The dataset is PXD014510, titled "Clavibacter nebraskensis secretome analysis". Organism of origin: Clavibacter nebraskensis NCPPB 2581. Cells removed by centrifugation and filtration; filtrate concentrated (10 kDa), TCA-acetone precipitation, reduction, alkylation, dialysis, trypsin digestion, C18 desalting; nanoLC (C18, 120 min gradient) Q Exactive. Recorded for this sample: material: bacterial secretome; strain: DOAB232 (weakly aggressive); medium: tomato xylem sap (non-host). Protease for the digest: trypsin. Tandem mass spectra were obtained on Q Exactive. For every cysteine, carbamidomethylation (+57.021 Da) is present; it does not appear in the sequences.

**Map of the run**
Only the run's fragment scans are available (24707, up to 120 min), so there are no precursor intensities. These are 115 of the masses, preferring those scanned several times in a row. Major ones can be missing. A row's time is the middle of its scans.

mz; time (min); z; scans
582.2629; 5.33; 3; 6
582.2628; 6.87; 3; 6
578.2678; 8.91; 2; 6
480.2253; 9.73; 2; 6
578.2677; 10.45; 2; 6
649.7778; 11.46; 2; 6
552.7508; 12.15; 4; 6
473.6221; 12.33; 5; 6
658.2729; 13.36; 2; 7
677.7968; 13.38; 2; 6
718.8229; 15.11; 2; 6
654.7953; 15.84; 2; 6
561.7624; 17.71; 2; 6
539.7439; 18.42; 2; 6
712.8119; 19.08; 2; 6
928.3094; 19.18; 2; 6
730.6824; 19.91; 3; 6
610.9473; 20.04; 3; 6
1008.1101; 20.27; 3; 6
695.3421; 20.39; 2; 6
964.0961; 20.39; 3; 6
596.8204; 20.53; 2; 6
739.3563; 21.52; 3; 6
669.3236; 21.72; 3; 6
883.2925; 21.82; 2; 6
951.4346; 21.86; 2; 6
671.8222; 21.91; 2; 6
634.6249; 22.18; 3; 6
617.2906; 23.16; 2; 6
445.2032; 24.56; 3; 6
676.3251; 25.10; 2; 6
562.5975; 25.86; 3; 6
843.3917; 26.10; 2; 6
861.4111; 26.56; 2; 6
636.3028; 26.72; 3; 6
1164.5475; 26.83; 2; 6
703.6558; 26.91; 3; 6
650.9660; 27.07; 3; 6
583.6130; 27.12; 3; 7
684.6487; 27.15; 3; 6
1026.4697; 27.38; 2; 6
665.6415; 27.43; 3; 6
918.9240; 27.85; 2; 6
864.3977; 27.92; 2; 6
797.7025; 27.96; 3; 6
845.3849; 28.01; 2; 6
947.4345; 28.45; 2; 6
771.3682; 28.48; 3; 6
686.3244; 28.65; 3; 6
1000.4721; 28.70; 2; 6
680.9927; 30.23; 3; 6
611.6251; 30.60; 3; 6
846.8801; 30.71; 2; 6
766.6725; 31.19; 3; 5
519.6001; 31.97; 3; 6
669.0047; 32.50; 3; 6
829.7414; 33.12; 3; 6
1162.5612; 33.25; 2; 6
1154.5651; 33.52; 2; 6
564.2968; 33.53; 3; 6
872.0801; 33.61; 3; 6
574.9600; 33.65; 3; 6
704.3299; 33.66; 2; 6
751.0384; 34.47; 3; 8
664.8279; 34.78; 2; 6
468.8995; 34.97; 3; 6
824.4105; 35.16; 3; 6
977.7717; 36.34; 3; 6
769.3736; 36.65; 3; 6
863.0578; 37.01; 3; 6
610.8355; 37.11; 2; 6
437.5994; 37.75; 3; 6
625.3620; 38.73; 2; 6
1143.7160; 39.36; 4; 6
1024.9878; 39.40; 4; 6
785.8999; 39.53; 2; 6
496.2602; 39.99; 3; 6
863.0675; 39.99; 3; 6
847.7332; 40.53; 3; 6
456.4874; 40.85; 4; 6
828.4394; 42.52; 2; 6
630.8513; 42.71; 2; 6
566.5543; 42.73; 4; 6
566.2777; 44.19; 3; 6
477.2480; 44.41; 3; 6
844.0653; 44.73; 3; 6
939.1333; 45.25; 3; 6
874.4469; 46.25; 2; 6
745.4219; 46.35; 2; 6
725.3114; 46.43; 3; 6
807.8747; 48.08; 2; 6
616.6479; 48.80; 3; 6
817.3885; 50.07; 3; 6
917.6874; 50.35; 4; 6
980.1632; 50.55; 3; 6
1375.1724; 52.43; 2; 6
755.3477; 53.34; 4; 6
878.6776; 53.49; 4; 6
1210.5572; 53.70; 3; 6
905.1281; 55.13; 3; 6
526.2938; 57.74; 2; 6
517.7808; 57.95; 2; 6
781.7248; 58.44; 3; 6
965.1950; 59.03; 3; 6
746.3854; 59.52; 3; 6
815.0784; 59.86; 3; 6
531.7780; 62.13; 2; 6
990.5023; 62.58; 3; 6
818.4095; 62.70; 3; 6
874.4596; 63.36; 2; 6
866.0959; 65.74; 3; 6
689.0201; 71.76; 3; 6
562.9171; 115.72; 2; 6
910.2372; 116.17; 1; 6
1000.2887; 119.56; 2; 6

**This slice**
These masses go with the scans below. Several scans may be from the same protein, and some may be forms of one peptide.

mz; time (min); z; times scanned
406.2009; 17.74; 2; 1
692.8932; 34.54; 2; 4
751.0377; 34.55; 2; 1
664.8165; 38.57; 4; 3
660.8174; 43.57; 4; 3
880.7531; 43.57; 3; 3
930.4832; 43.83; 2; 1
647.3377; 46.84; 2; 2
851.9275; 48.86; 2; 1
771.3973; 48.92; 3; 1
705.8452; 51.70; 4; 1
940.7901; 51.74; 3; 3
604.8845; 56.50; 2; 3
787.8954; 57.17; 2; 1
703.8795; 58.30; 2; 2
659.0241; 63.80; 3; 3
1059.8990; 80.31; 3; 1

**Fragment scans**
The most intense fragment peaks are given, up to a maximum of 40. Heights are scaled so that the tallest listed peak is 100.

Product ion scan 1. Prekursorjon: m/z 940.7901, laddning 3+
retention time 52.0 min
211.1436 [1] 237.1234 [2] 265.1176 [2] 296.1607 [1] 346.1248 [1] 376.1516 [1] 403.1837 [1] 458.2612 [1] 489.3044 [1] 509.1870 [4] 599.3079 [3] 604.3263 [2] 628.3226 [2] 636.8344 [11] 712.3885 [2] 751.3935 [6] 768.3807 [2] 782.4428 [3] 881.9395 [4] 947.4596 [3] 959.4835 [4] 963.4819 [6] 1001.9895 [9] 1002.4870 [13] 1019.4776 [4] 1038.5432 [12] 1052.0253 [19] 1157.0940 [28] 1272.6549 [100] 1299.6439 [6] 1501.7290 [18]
Marked peaks: 489.3044 y5, 604.3263 y6, 751.3935 y7, 1038.5432 y10, 1272.6549 y12, 636.8344 y12++, 1501.7290 y14, 1001.9895 y19++, 265.1176 b2, 509.1870 b4, 628.3226 y12-NH3++, 376.1516 b3-H2O, 237.1234 a2, 211.1436 int(PI), 346.1248 int(TED), 403.1837 int(SSDI), 1002.4870 y19++ M+1
Best match: YTEDPIVSSDIVNDPHSSIFDAGLTK [0.90]
From: Glyceraldehyde-3-phosphate dehydrogenase (gapA, A0AAI9EKG6)

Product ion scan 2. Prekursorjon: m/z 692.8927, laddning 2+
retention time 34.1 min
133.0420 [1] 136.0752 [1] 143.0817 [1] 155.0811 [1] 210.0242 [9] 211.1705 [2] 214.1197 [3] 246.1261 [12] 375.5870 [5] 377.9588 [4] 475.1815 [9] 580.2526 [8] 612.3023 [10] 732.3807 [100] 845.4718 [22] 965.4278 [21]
Marked peaks: 732.3807 y8, 845.4718 y9, 143.0817 b2, 214.1197 b3
Best match: AAAVNIIPTSTGAAK [0.90]
From: Glyceraldehyde-3-phosphate dehydrogenase (gapA, A0AAI9EKG6)

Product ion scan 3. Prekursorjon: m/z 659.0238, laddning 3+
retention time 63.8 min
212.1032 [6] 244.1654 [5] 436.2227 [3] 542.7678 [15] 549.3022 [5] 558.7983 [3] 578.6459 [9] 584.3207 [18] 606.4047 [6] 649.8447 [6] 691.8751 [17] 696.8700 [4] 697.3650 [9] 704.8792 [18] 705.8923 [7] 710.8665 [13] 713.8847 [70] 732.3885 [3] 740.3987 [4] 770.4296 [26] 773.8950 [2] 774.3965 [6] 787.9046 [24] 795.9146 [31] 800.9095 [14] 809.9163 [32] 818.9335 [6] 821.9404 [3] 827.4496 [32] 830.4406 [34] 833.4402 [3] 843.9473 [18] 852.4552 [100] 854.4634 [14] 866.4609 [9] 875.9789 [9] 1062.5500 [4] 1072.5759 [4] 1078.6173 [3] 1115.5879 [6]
Marked peaks: no assignments
Best match: no confident match

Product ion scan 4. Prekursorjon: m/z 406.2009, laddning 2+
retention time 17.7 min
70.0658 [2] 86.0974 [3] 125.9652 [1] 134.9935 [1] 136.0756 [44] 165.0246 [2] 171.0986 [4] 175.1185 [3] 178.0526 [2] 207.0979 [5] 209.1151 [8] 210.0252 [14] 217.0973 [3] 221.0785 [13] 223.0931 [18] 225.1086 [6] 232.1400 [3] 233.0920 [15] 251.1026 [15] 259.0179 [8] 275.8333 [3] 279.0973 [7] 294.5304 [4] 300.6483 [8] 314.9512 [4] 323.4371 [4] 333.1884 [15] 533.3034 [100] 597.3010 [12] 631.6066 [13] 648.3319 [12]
Marked peaks: 175.1185 y1, 232.1400 y2, 333.1884 y3, 533.3034 y5, 648.3319 y6, 279.0973 b2, 251.1026 a2, 86.0974 immonium L/I, 136.0756 immonium Y
Best match: YDSITGR [0.98]
From: Glyceraldehyde-3-phosphate dehydrogenase (gapA, A0AAI9EKG6)

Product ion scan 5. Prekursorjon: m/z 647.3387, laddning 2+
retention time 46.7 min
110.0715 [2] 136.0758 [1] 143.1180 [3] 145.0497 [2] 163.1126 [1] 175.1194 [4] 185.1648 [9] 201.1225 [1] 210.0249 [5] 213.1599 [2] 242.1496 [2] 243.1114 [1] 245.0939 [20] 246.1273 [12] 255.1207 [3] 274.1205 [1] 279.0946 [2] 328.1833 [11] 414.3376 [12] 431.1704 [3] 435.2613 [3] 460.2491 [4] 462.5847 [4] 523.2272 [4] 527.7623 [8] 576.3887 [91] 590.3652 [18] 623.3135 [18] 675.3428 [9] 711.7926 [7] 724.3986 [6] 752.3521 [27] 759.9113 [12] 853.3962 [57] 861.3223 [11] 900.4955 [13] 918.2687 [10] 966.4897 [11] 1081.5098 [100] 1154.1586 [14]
Marked peaks: 175.1194 y1, 460.2491 y4, 623.3135 y5, 752.3521 y6, 853.3962 y7, 966.4897 y8, 1081.5098 y9, 213.1599 b2, 328.1833 b3, 185.1648 a2, 136.0758 immonium Y
Best match: LVDLTEYVADR [0.99]
From: Glyceraldehyde-3-phosphate dehydrogenase (gapA, A0AAI9EKG6)

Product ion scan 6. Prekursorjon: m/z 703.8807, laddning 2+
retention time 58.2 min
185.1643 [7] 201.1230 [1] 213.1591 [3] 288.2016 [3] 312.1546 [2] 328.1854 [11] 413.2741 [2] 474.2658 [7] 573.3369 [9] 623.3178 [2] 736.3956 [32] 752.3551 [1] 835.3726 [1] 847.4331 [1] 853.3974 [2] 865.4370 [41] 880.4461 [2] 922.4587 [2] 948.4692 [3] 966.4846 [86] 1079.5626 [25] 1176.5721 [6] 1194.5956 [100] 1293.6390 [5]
Relative to scan 5, the neutral mass is about 113.08 Da heavier. Recurring here: scan 5's b2 and b3. Shifted by that mass: that scan's y1 to 288.2016 (y2 here), y4 to 573.3369 (y5 here), y5 to 736.3956 (y6 here), y6 to 865.4370 (y7 here), y7 to 966.4846 (y8 here).
Marked peaks: 288.2016 y2, 474.2658 y4, 573.3369 y5, 736.3956 y6, 865.4370 y7, 966.4846 y8, 1079.5626 y9, 1194.5956 y10, 213.1591 b2, 328.1854 b3, 847.4331 y7-H2O, 948.4692 y8-H2O, 185.1643 a2
Best match: LVDLTEYVADRL [0.99]
From: Glyceraldehyde-3-phosphate dehydrogenase (gapA, A0AAI9EKG6)

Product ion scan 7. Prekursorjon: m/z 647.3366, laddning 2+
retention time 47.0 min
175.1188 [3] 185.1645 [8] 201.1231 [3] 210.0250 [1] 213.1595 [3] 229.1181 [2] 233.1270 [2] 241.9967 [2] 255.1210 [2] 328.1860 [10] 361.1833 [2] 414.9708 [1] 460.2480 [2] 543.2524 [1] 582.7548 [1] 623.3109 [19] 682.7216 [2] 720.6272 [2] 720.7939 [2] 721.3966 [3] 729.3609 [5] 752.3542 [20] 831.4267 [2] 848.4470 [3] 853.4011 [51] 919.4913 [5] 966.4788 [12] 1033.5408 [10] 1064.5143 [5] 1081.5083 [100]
The same precursor as scan 5 and at about the same time. The peaks in common include scan 5's b3, y1, y4, y5, y6, y7, y8 and y9.
Marked peaks: 175.1188 y1, 361.1833 y3, 460.2480 y4, 623.3109 y5, 752.3542 y6, 853.4011 y7, 966.4788 y8, 1081.5083 y9, 213.1595 b2, 328.1860 b3, 185.1645 a2, 201.1231 int(DL-CO), 229.1181 int(DL)
Best match: LVDLTEYVADR [0.99]
From: Glyceraldehyde-3-phosphate dehydrogenase (gapA, A0AAI9EKG6)

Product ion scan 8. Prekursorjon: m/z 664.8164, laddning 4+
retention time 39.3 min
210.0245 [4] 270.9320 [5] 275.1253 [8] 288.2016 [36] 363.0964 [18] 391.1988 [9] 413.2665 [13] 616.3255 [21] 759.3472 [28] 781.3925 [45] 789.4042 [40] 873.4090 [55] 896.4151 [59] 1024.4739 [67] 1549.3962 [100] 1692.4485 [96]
Marked peaks: 288.2016 y2, 781.3925 y7, 391.1988 y7++, 896.4151 y8, 1024.4739 y9
Best match: GLM[Oxidation]TTVHAYTADQNLQDGPHSDLR [0.60]; none of these [0.40]
From: Glyceraldehyde-3-phosphate dehydrogenase (gapA, A0AAI9EKG6), if the peptide is right

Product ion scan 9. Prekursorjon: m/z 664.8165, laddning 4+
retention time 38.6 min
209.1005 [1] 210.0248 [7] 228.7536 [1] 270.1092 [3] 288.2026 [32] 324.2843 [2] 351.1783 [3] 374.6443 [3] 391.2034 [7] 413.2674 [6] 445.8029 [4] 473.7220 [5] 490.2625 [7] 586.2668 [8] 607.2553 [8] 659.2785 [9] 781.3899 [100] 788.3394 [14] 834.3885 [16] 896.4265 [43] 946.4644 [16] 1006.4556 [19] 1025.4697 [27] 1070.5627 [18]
Marked peaks: 288.2026 y2, 490.2625 y4, 781.3899 y7, 391.2034 y7++, 896.4265 y8, 1006.4556 y9-H2O, 270.1092 int(DGP)
Best match: GLM[Oxidation]TTVHAYTADQNLQDGPHSDLR [0.60]; none of these [0.40]
From: Glyceraldehyde-3-phosphate dehydrogenase (gapA, A0AAI9EKG6), if the peptide is right

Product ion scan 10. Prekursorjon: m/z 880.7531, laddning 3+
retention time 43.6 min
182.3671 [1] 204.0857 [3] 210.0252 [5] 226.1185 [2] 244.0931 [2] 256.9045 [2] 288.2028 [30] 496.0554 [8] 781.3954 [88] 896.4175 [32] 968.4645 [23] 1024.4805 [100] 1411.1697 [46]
Marked peaks: 288.2028 y2, 781.3954 y7, 896.4175 y8, 1024.4805 y9, 244.0931 int(DQ)
Best match: GLMTTVHAYTADQNLQDGPHSDLR [0.60]; none of these [0.40]
From: Glyceraldehyde-3-phosphate dehydrogenase (gapA, A0AAI9EKG6), if the peptide is right

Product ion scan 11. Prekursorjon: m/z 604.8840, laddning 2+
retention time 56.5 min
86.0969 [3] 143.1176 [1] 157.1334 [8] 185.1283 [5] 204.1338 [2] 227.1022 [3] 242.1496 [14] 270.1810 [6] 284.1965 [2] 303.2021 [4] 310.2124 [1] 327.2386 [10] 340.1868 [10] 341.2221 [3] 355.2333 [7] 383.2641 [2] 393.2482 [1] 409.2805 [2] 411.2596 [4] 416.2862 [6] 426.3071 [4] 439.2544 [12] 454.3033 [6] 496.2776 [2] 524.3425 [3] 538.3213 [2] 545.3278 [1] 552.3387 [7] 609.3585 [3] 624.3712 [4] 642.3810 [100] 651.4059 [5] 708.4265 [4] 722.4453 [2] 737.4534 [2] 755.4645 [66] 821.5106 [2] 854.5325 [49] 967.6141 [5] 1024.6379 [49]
Marked peaks: 204.1338 y2, 303.2021 y3, 416.2862 y4, 545.3278 y5, 642.3810 y6, 755.4645 y7, 854.5325 y8, 967.6141 y9, 1024.6379 y10, 185.1283 b2, 242.1496 b3, 355.2333 b4, 454.3033 b5, 624.3712 y6-H2O, 737.4534 y7-H2O, 157.1334 a2, 327.2386 a4, 426.3071 a5, 227.1022 int(PE), 270.1810 int(GLV), 284.1965 int(LGL), 310.2124 int(VIP), 340.1868 int(IPE), 383.2641 int(LGLV), 439.2544 int(VIPE), 496.2776 int(PELVG), 86.0969 immonium L/I
Best match: ALGLVIPELVGK [0.99]
From: Glyceraldehyde-3-phosphate dehydrogenase (gapA, A0AAI9EKG6)

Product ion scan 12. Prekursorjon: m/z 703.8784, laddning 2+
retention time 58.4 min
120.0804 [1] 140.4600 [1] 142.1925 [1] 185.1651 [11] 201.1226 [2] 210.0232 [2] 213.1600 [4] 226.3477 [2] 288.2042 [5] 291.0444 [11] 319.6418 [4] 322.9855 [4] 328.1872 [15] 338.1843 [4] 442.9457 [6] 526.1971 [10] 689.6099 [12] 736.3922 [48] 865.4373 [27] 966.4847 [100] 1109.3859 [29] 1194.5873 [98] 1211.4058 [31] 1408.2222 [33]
Same precursor as scan 6 and at about the same time. The peaks in common include scan 6's b2, b3, y2, y6, y7, y8 and y10.
Marked peaks: 288.2042 y2, 736.3922 y6, 865.4373 y7, 966.4847 y8, 1194.5873 y10, 213.1600 b2, 328.1872 b3, 185.1651 a2
Best match: LVDLTEYVADRL [0.99]
From: Glyceraldehyde-3-phosphate dehydrogenase (gapA, A0AAI9EKG6)

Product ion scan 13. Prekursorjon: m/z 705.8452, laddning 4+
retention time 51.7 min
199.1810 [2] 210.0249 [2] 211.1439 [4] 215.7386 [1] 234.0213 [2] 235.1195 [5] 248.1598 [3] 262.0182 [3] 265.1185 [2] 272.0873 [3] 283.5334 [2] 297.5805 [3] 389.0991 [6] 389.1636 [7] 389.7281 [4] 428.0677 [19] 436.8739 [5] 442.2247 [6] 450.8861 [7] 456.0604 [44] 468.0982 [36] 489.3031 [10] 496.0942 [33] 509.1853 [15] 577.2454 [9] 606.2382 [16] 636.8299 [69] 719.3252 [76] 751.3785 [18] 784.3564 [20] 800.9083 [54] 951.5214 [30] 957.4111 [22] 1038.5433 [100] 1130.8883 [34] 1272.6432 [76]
Same neutral mass as scan 1, in a different charge state and at about the same time. Recurring here: that scan's b2, b4, y5, y10, y12 and y12++.
Marked peaks: 248.1598 y2, 489.3031 y5, 951.5214 y9, 1038.5433 y10, 1272.6432 y12, 636.8299 y12++, 751.3785 y14++, 800.9083 y15++, 265.1185 b2, 509.1853 b4, 606.2382 b5, 719.3252 b6, 211.1439 int(PI), 235.1195 int(PH), 389.1636 int(VSSD)
Best match: YTEDPIVSSDIVNDPHSSIFDAGLTK [0.90]
From: Glyceraldehyde-3-phosphate dehydrogenase (gapA, A0AAI9EKG6)

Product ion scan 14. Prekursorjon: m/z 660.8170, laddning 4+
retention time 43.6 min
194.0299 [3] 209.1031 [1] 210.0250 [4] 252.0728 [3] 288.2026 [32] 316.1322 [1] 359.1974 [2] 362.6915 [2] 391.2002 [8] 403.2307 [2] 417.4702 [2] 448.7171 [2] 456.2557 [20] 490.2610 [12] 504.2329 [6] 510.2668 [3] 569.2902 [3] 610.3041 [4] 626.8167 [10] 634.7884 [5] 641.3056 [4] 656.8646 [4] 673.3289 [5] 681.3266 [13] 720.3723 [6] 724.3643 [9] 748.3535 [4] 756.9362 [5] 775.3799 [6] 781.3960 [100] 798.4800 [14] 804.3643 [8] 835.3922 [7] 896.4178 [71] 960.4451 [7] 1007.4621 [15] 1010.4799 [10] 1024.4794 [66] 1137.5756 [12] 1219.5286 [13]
Marked peaks: 288.2026 y2, 403.2307 y3, 490.2610 y4, 724.3643 y6, 362.6915 y6++, 781.3960 y7, 391.2002 y7++, 896.4178 y8, 448.7171 y8++, 1024.4794 y9, 1137.5756 y10, 569.2902 y10++, 1007.4621 b19++, 610.3041 y5-NH3, 504.2329 y9-NH3++, 681.3266 y12-H2O++, 1010.4799 y18-H2O++, 209.1031 int(HA)
Best match: GLMTTVHAYTADQNLQDGPHSDLR [0.90]
From: Glyceraldehyde-3-phosphate dehydrogenase (gapA, A0AAI9EKG6)

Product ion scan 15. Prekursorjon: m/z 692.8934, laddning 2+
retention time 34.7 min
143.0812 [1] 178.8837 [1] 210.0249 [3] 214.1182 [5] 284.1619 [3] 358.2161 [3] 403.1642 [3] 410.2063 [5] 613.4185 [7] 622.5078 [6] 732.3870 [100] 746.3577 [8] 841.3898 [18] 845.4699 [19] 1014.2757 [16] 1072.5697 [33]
Same precursor as scan 2. Shared peaks include scan 2's b2, b3, y8 and y9.
Marked peaks: 732.3870 y8, 845.4699 y9, 143.0812 b2, 214.1182 b3, 410.2063 b5-NH3
Best match: AAAVNIIPTSTGAAK [0.90]
From: Glyceraldehyde-3-phosphate dehydrogenase (gapA, A0AAI9EKG6)

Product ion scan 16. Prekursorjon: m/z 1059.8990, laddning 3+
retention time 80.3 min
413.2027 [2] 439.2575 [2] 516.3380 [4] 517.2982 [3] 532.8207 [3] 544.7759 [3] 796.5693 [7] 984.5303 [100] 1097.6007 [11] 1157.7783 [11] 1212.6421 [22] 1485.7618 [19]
Marked peaks: 517.2982 y4, 984.5303 y9, 1097.6007 y10, 1212.6421 y11, 1485.7618 y14, 413.2027 int(EPSV)
Best match: GEPSVETIASLAPDLIVATTDLPADAIEQLK [0.60]; none of these [0.40]
From: Fe3+-siderophore ABC transporter,substrate-binding protein (fhuD, A0AAI9EJ22), if the peptide is right

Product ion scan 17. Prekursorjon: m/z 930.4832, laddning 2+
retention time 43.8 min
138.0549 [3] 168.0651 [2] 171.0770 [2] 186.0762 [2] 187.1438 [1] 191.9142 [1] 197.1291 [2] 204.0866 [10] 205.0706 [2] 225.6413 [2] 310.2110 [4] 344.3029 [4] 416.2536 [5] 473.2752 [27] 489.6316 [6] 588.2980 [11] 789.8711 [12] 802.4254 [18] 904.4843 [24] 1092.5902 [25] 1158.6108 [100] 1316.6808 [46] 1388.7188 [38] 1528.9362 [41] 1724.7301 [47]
Marked peaks: 416.2536 y4, 473.2752 y5, 588.2980 y6, 1158.6108 y12, 1316.6808 y14, 197.1291 b2-H2O, 310.2110 b3-H2O, 187.1438 a2
Best match: ITLTDGTGAEVTLDGPATK [0.90]
From: Fe3+-siderophore ABC transporter,substrate-binding protein (fhuD, A0AAI9EJ22)

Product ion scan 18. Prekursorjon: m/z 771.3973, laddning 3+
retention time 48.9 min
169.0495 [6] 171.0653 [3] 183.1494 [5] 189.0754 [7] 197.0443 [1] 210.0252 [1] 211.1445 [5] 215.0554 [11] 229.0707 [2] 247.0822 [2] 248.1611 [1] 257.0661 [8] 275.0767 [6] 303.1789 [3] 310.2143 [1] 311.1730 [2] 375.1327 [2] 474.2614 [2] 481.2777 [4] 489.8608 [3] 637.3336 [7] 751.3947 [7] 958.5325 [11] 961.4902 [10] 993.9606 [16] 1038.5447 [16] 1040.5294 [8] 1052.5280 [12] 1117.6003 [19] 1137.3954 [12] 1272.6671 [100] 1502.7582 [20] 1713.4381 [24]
Compared with scan 1, this peptide measures about 508.18 Da lighter. The peaks in common include that scan's y7, y10 and y12.
Marked peaks: 248.1611 y2, 751.3947 y7, 1038.5447 y10, 1272.6671 y12, 211.1445 b2, 310.2143 b3, 1040.5294 b10, 183.1494 a2
Best match: PIVSSDIVNDPHSSIFDAGLTK [0.90]
From: Glyceraldehyde-3-phosphate dehydrogenase (gapA, A0AAI9EKG6)

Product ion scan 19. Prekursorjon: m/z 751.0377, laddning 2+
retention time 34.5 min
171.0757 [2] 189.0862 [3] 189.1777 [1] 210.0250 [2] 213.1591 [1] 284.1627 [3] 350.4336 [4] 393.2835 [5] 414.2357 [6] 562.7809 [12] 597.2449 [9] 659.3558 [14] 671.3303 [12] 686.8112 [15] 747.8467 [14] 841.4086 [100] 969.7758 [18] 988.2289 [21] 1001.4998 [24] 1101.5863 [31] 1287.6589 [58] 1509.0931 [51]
Marked peaks: no assignments
Best match: not identified

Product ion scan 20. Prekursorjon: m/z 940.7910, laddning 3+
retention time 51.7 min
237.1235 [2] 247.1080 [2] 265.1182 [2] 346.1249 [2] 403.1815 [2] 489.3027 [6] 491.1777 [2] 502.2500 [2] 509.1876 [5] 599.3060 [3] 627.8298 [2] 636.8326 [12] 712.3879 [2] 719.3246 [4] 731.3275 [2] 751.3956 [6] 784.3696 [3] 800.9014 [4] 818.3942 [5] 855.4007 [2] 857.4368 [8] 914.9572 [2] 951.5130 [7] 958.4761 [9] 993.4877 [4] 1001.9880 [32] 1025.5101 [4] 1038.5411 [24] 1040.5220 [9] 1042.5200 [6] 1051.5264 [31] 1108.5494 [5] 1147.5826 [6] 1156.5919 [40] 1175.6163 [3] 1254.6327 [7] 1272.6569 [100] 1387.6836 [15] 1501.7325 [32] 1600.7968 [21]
Same neutral mass as scan 13, in a different charge state and at about the same time. Shared peaks include that scan's b4, b6, y5, y9, y10, y12, y12++ and y15++.
Marked peaks: 489.3027 y5, 751.3956 y7, 951.5130 y9, 1038.5411 y10, 1272.6569 y12, 636.8326 y12++, 1387.6836 y13, 1501.7325 y14, 1600.7968 y15, 800.9014 y15++, 857.4368 y16++, 914.9572 y17++, 958.4761 y18++, 1001.9880 y19++, 1051.5264 y20++, 1156.5919 y22++, 265.1182 b2, 509.1876 b4, 719.3246 b6, 818.3942 b7, 627.8298 y12-H2O++, 1042.5200 y20-H2O++, 1147.5826 y22-H2O++, 247.1080 b2-H2O, 491.1777 b4-H2O, 237.1235 a2, 346.1249 int(TED), 403.1815 int(SSDI), 599.3060 int(PIVSSD)
Best match: YTEDPIVSSDIVNDPHSSIFDAGLTK [0.99]
From: Glyceraldehyde-3-phosphate dehydrogenase (gapA, A0AAI9EKG6)

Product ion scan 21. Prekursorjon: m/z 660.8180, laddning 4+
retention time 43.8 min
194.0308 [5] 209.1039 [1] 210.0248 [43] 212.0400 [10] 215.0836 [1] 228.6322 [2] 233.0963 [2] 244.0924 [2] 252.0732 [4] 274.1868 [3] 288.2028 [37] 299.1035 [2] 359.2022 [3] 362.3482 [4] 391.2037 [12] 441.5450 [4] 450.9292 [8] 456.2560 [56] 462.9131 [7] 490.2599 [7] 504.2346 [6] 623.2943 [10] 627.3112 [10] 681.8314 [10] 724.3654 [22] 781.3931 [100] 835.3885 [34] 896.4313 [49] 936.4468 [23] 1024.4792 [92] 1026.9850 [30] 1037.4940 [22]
The same precursor as scan 14 and at about the same time. Recurring here: that scan's y2, y4, y6, y7, y7++, y8 and y9.
Marked peaks: 288.2028 y2, 490.2599 y4, 627.3112 y5, 724.3654 y6, 781.3931 y7, 391.2037 y7++, 896.4313 y8, 1024.4792 y9, 504.2346 y9-NH3++, 681.8314 y12-NH3++, 209.1039 int(HA), 215.0836 int(MT-H2O), 233.0963 int(MT), 244.0924 int(DQ)
Best match: GLMTTVHAYTADQNLQDGPHSDLR [0.90]
From: Glyceraldehyde-3-phosphate dehydrogenase (gapA, A0AAI9EKG6)

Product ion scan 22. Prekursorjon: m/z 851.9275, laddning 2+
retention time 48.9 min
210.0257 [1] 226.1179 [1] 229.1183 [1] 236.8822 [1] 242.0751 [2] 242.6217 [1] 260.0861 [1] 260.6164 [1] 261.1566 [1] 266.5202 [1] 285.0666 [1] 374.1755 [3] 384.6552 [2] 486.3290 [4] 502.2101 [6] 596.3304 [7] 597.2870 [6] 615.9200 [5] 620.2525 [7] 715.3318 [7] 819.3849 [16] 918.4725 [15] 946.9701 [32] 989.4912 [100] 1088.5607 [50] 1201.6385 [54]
Marked peaks: 261.1566 y2, 819.3849 y7, 989.4912 y9, 1088.5607 y10, 1201.6385 y11, 260.0861 b3, 502.2101 b5, 242.0751 b3-H2O, 597.2870 b6-H2O, 229.1183 int(DI)
Best match: GSDIEIVAVNDLTDNK [0.90]
From: Glyceraldehyde-3-phosphate dehydrogenase (gapA, A0AAI9EKG6)

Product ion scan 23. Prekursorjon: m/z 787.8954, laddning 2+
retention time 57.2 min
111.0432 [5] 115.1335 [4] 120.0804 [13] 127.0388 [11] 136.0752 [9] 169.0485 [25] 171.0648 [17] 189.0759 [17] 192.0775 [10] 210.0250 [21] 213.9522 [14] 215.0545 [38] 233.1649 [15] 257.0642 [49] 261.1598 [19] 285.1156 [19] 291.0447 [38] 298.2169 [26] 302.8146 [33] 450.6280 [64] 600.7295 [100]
Marked peaks: no assignments
Best match: no reliable match

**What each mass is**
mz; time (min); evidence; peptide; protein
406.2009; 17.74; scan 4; YDSITGR; gapA
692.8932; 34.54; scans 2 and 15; AAAVNIIPTSTGAAK; gapA
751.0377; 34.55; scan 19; unassigned; -
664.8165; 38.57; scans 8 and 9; GLM[Oxidation]TTVHAYTADQNLQDGPHSDLR (uncertain); gapA, if the peptide is right
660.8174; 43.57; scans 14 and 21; GLMTTVHAYTADQNLQDGPHSDLR; gapA
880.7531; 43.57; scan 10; GLMTTVHAYTADQNLQDGPHSDLR (uncertain); gapA, if the peptide is right
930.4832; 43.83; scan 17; ITLTDGTGAEVTLDGPATK; fhuD
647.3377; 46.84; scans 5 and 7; LVDLTEYVADR; gapA
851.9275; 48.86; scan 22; GSDIEIVAVNDLTDNK; gapA
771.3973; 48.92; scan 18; PIVSSDIVNDPHSSIFDAGLTK; gapA
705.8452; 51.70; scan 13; YTEDPIVSSDIVNDPHSSIFDAGLTK; gapA
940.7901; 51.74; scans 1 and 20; YTEDPIVSSDIVNDPHSSIFDAGLTK; gapA
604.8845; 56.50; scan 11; ALGLVIPELVGK; gapA
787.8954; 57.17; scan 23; unassigned; -
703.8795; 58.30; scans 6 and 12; LVDLTEYVADRL; gapA
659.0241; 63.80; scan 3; unassigned; -
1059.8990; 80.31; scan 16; GEPSVETIASLAPDLIVATTDLPADAIEQLK (uncertain); fhuD, if the peptide is right

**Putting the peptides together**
- Scans 1, 2, 4, 5, 6, 7, 11, 12, 13, 14, 15, 18, 20, 21 and 22: 9 peptides of Glyceraldehyde-3-phosphate dehydrogenase (gapA, A0AAI9EKG6). These scans cover residues 25-40, 48-54, 175-198, 202-228, 277-302 and 324-335 of its 335 residues. Scans 8, 9 and 10 may belong here too.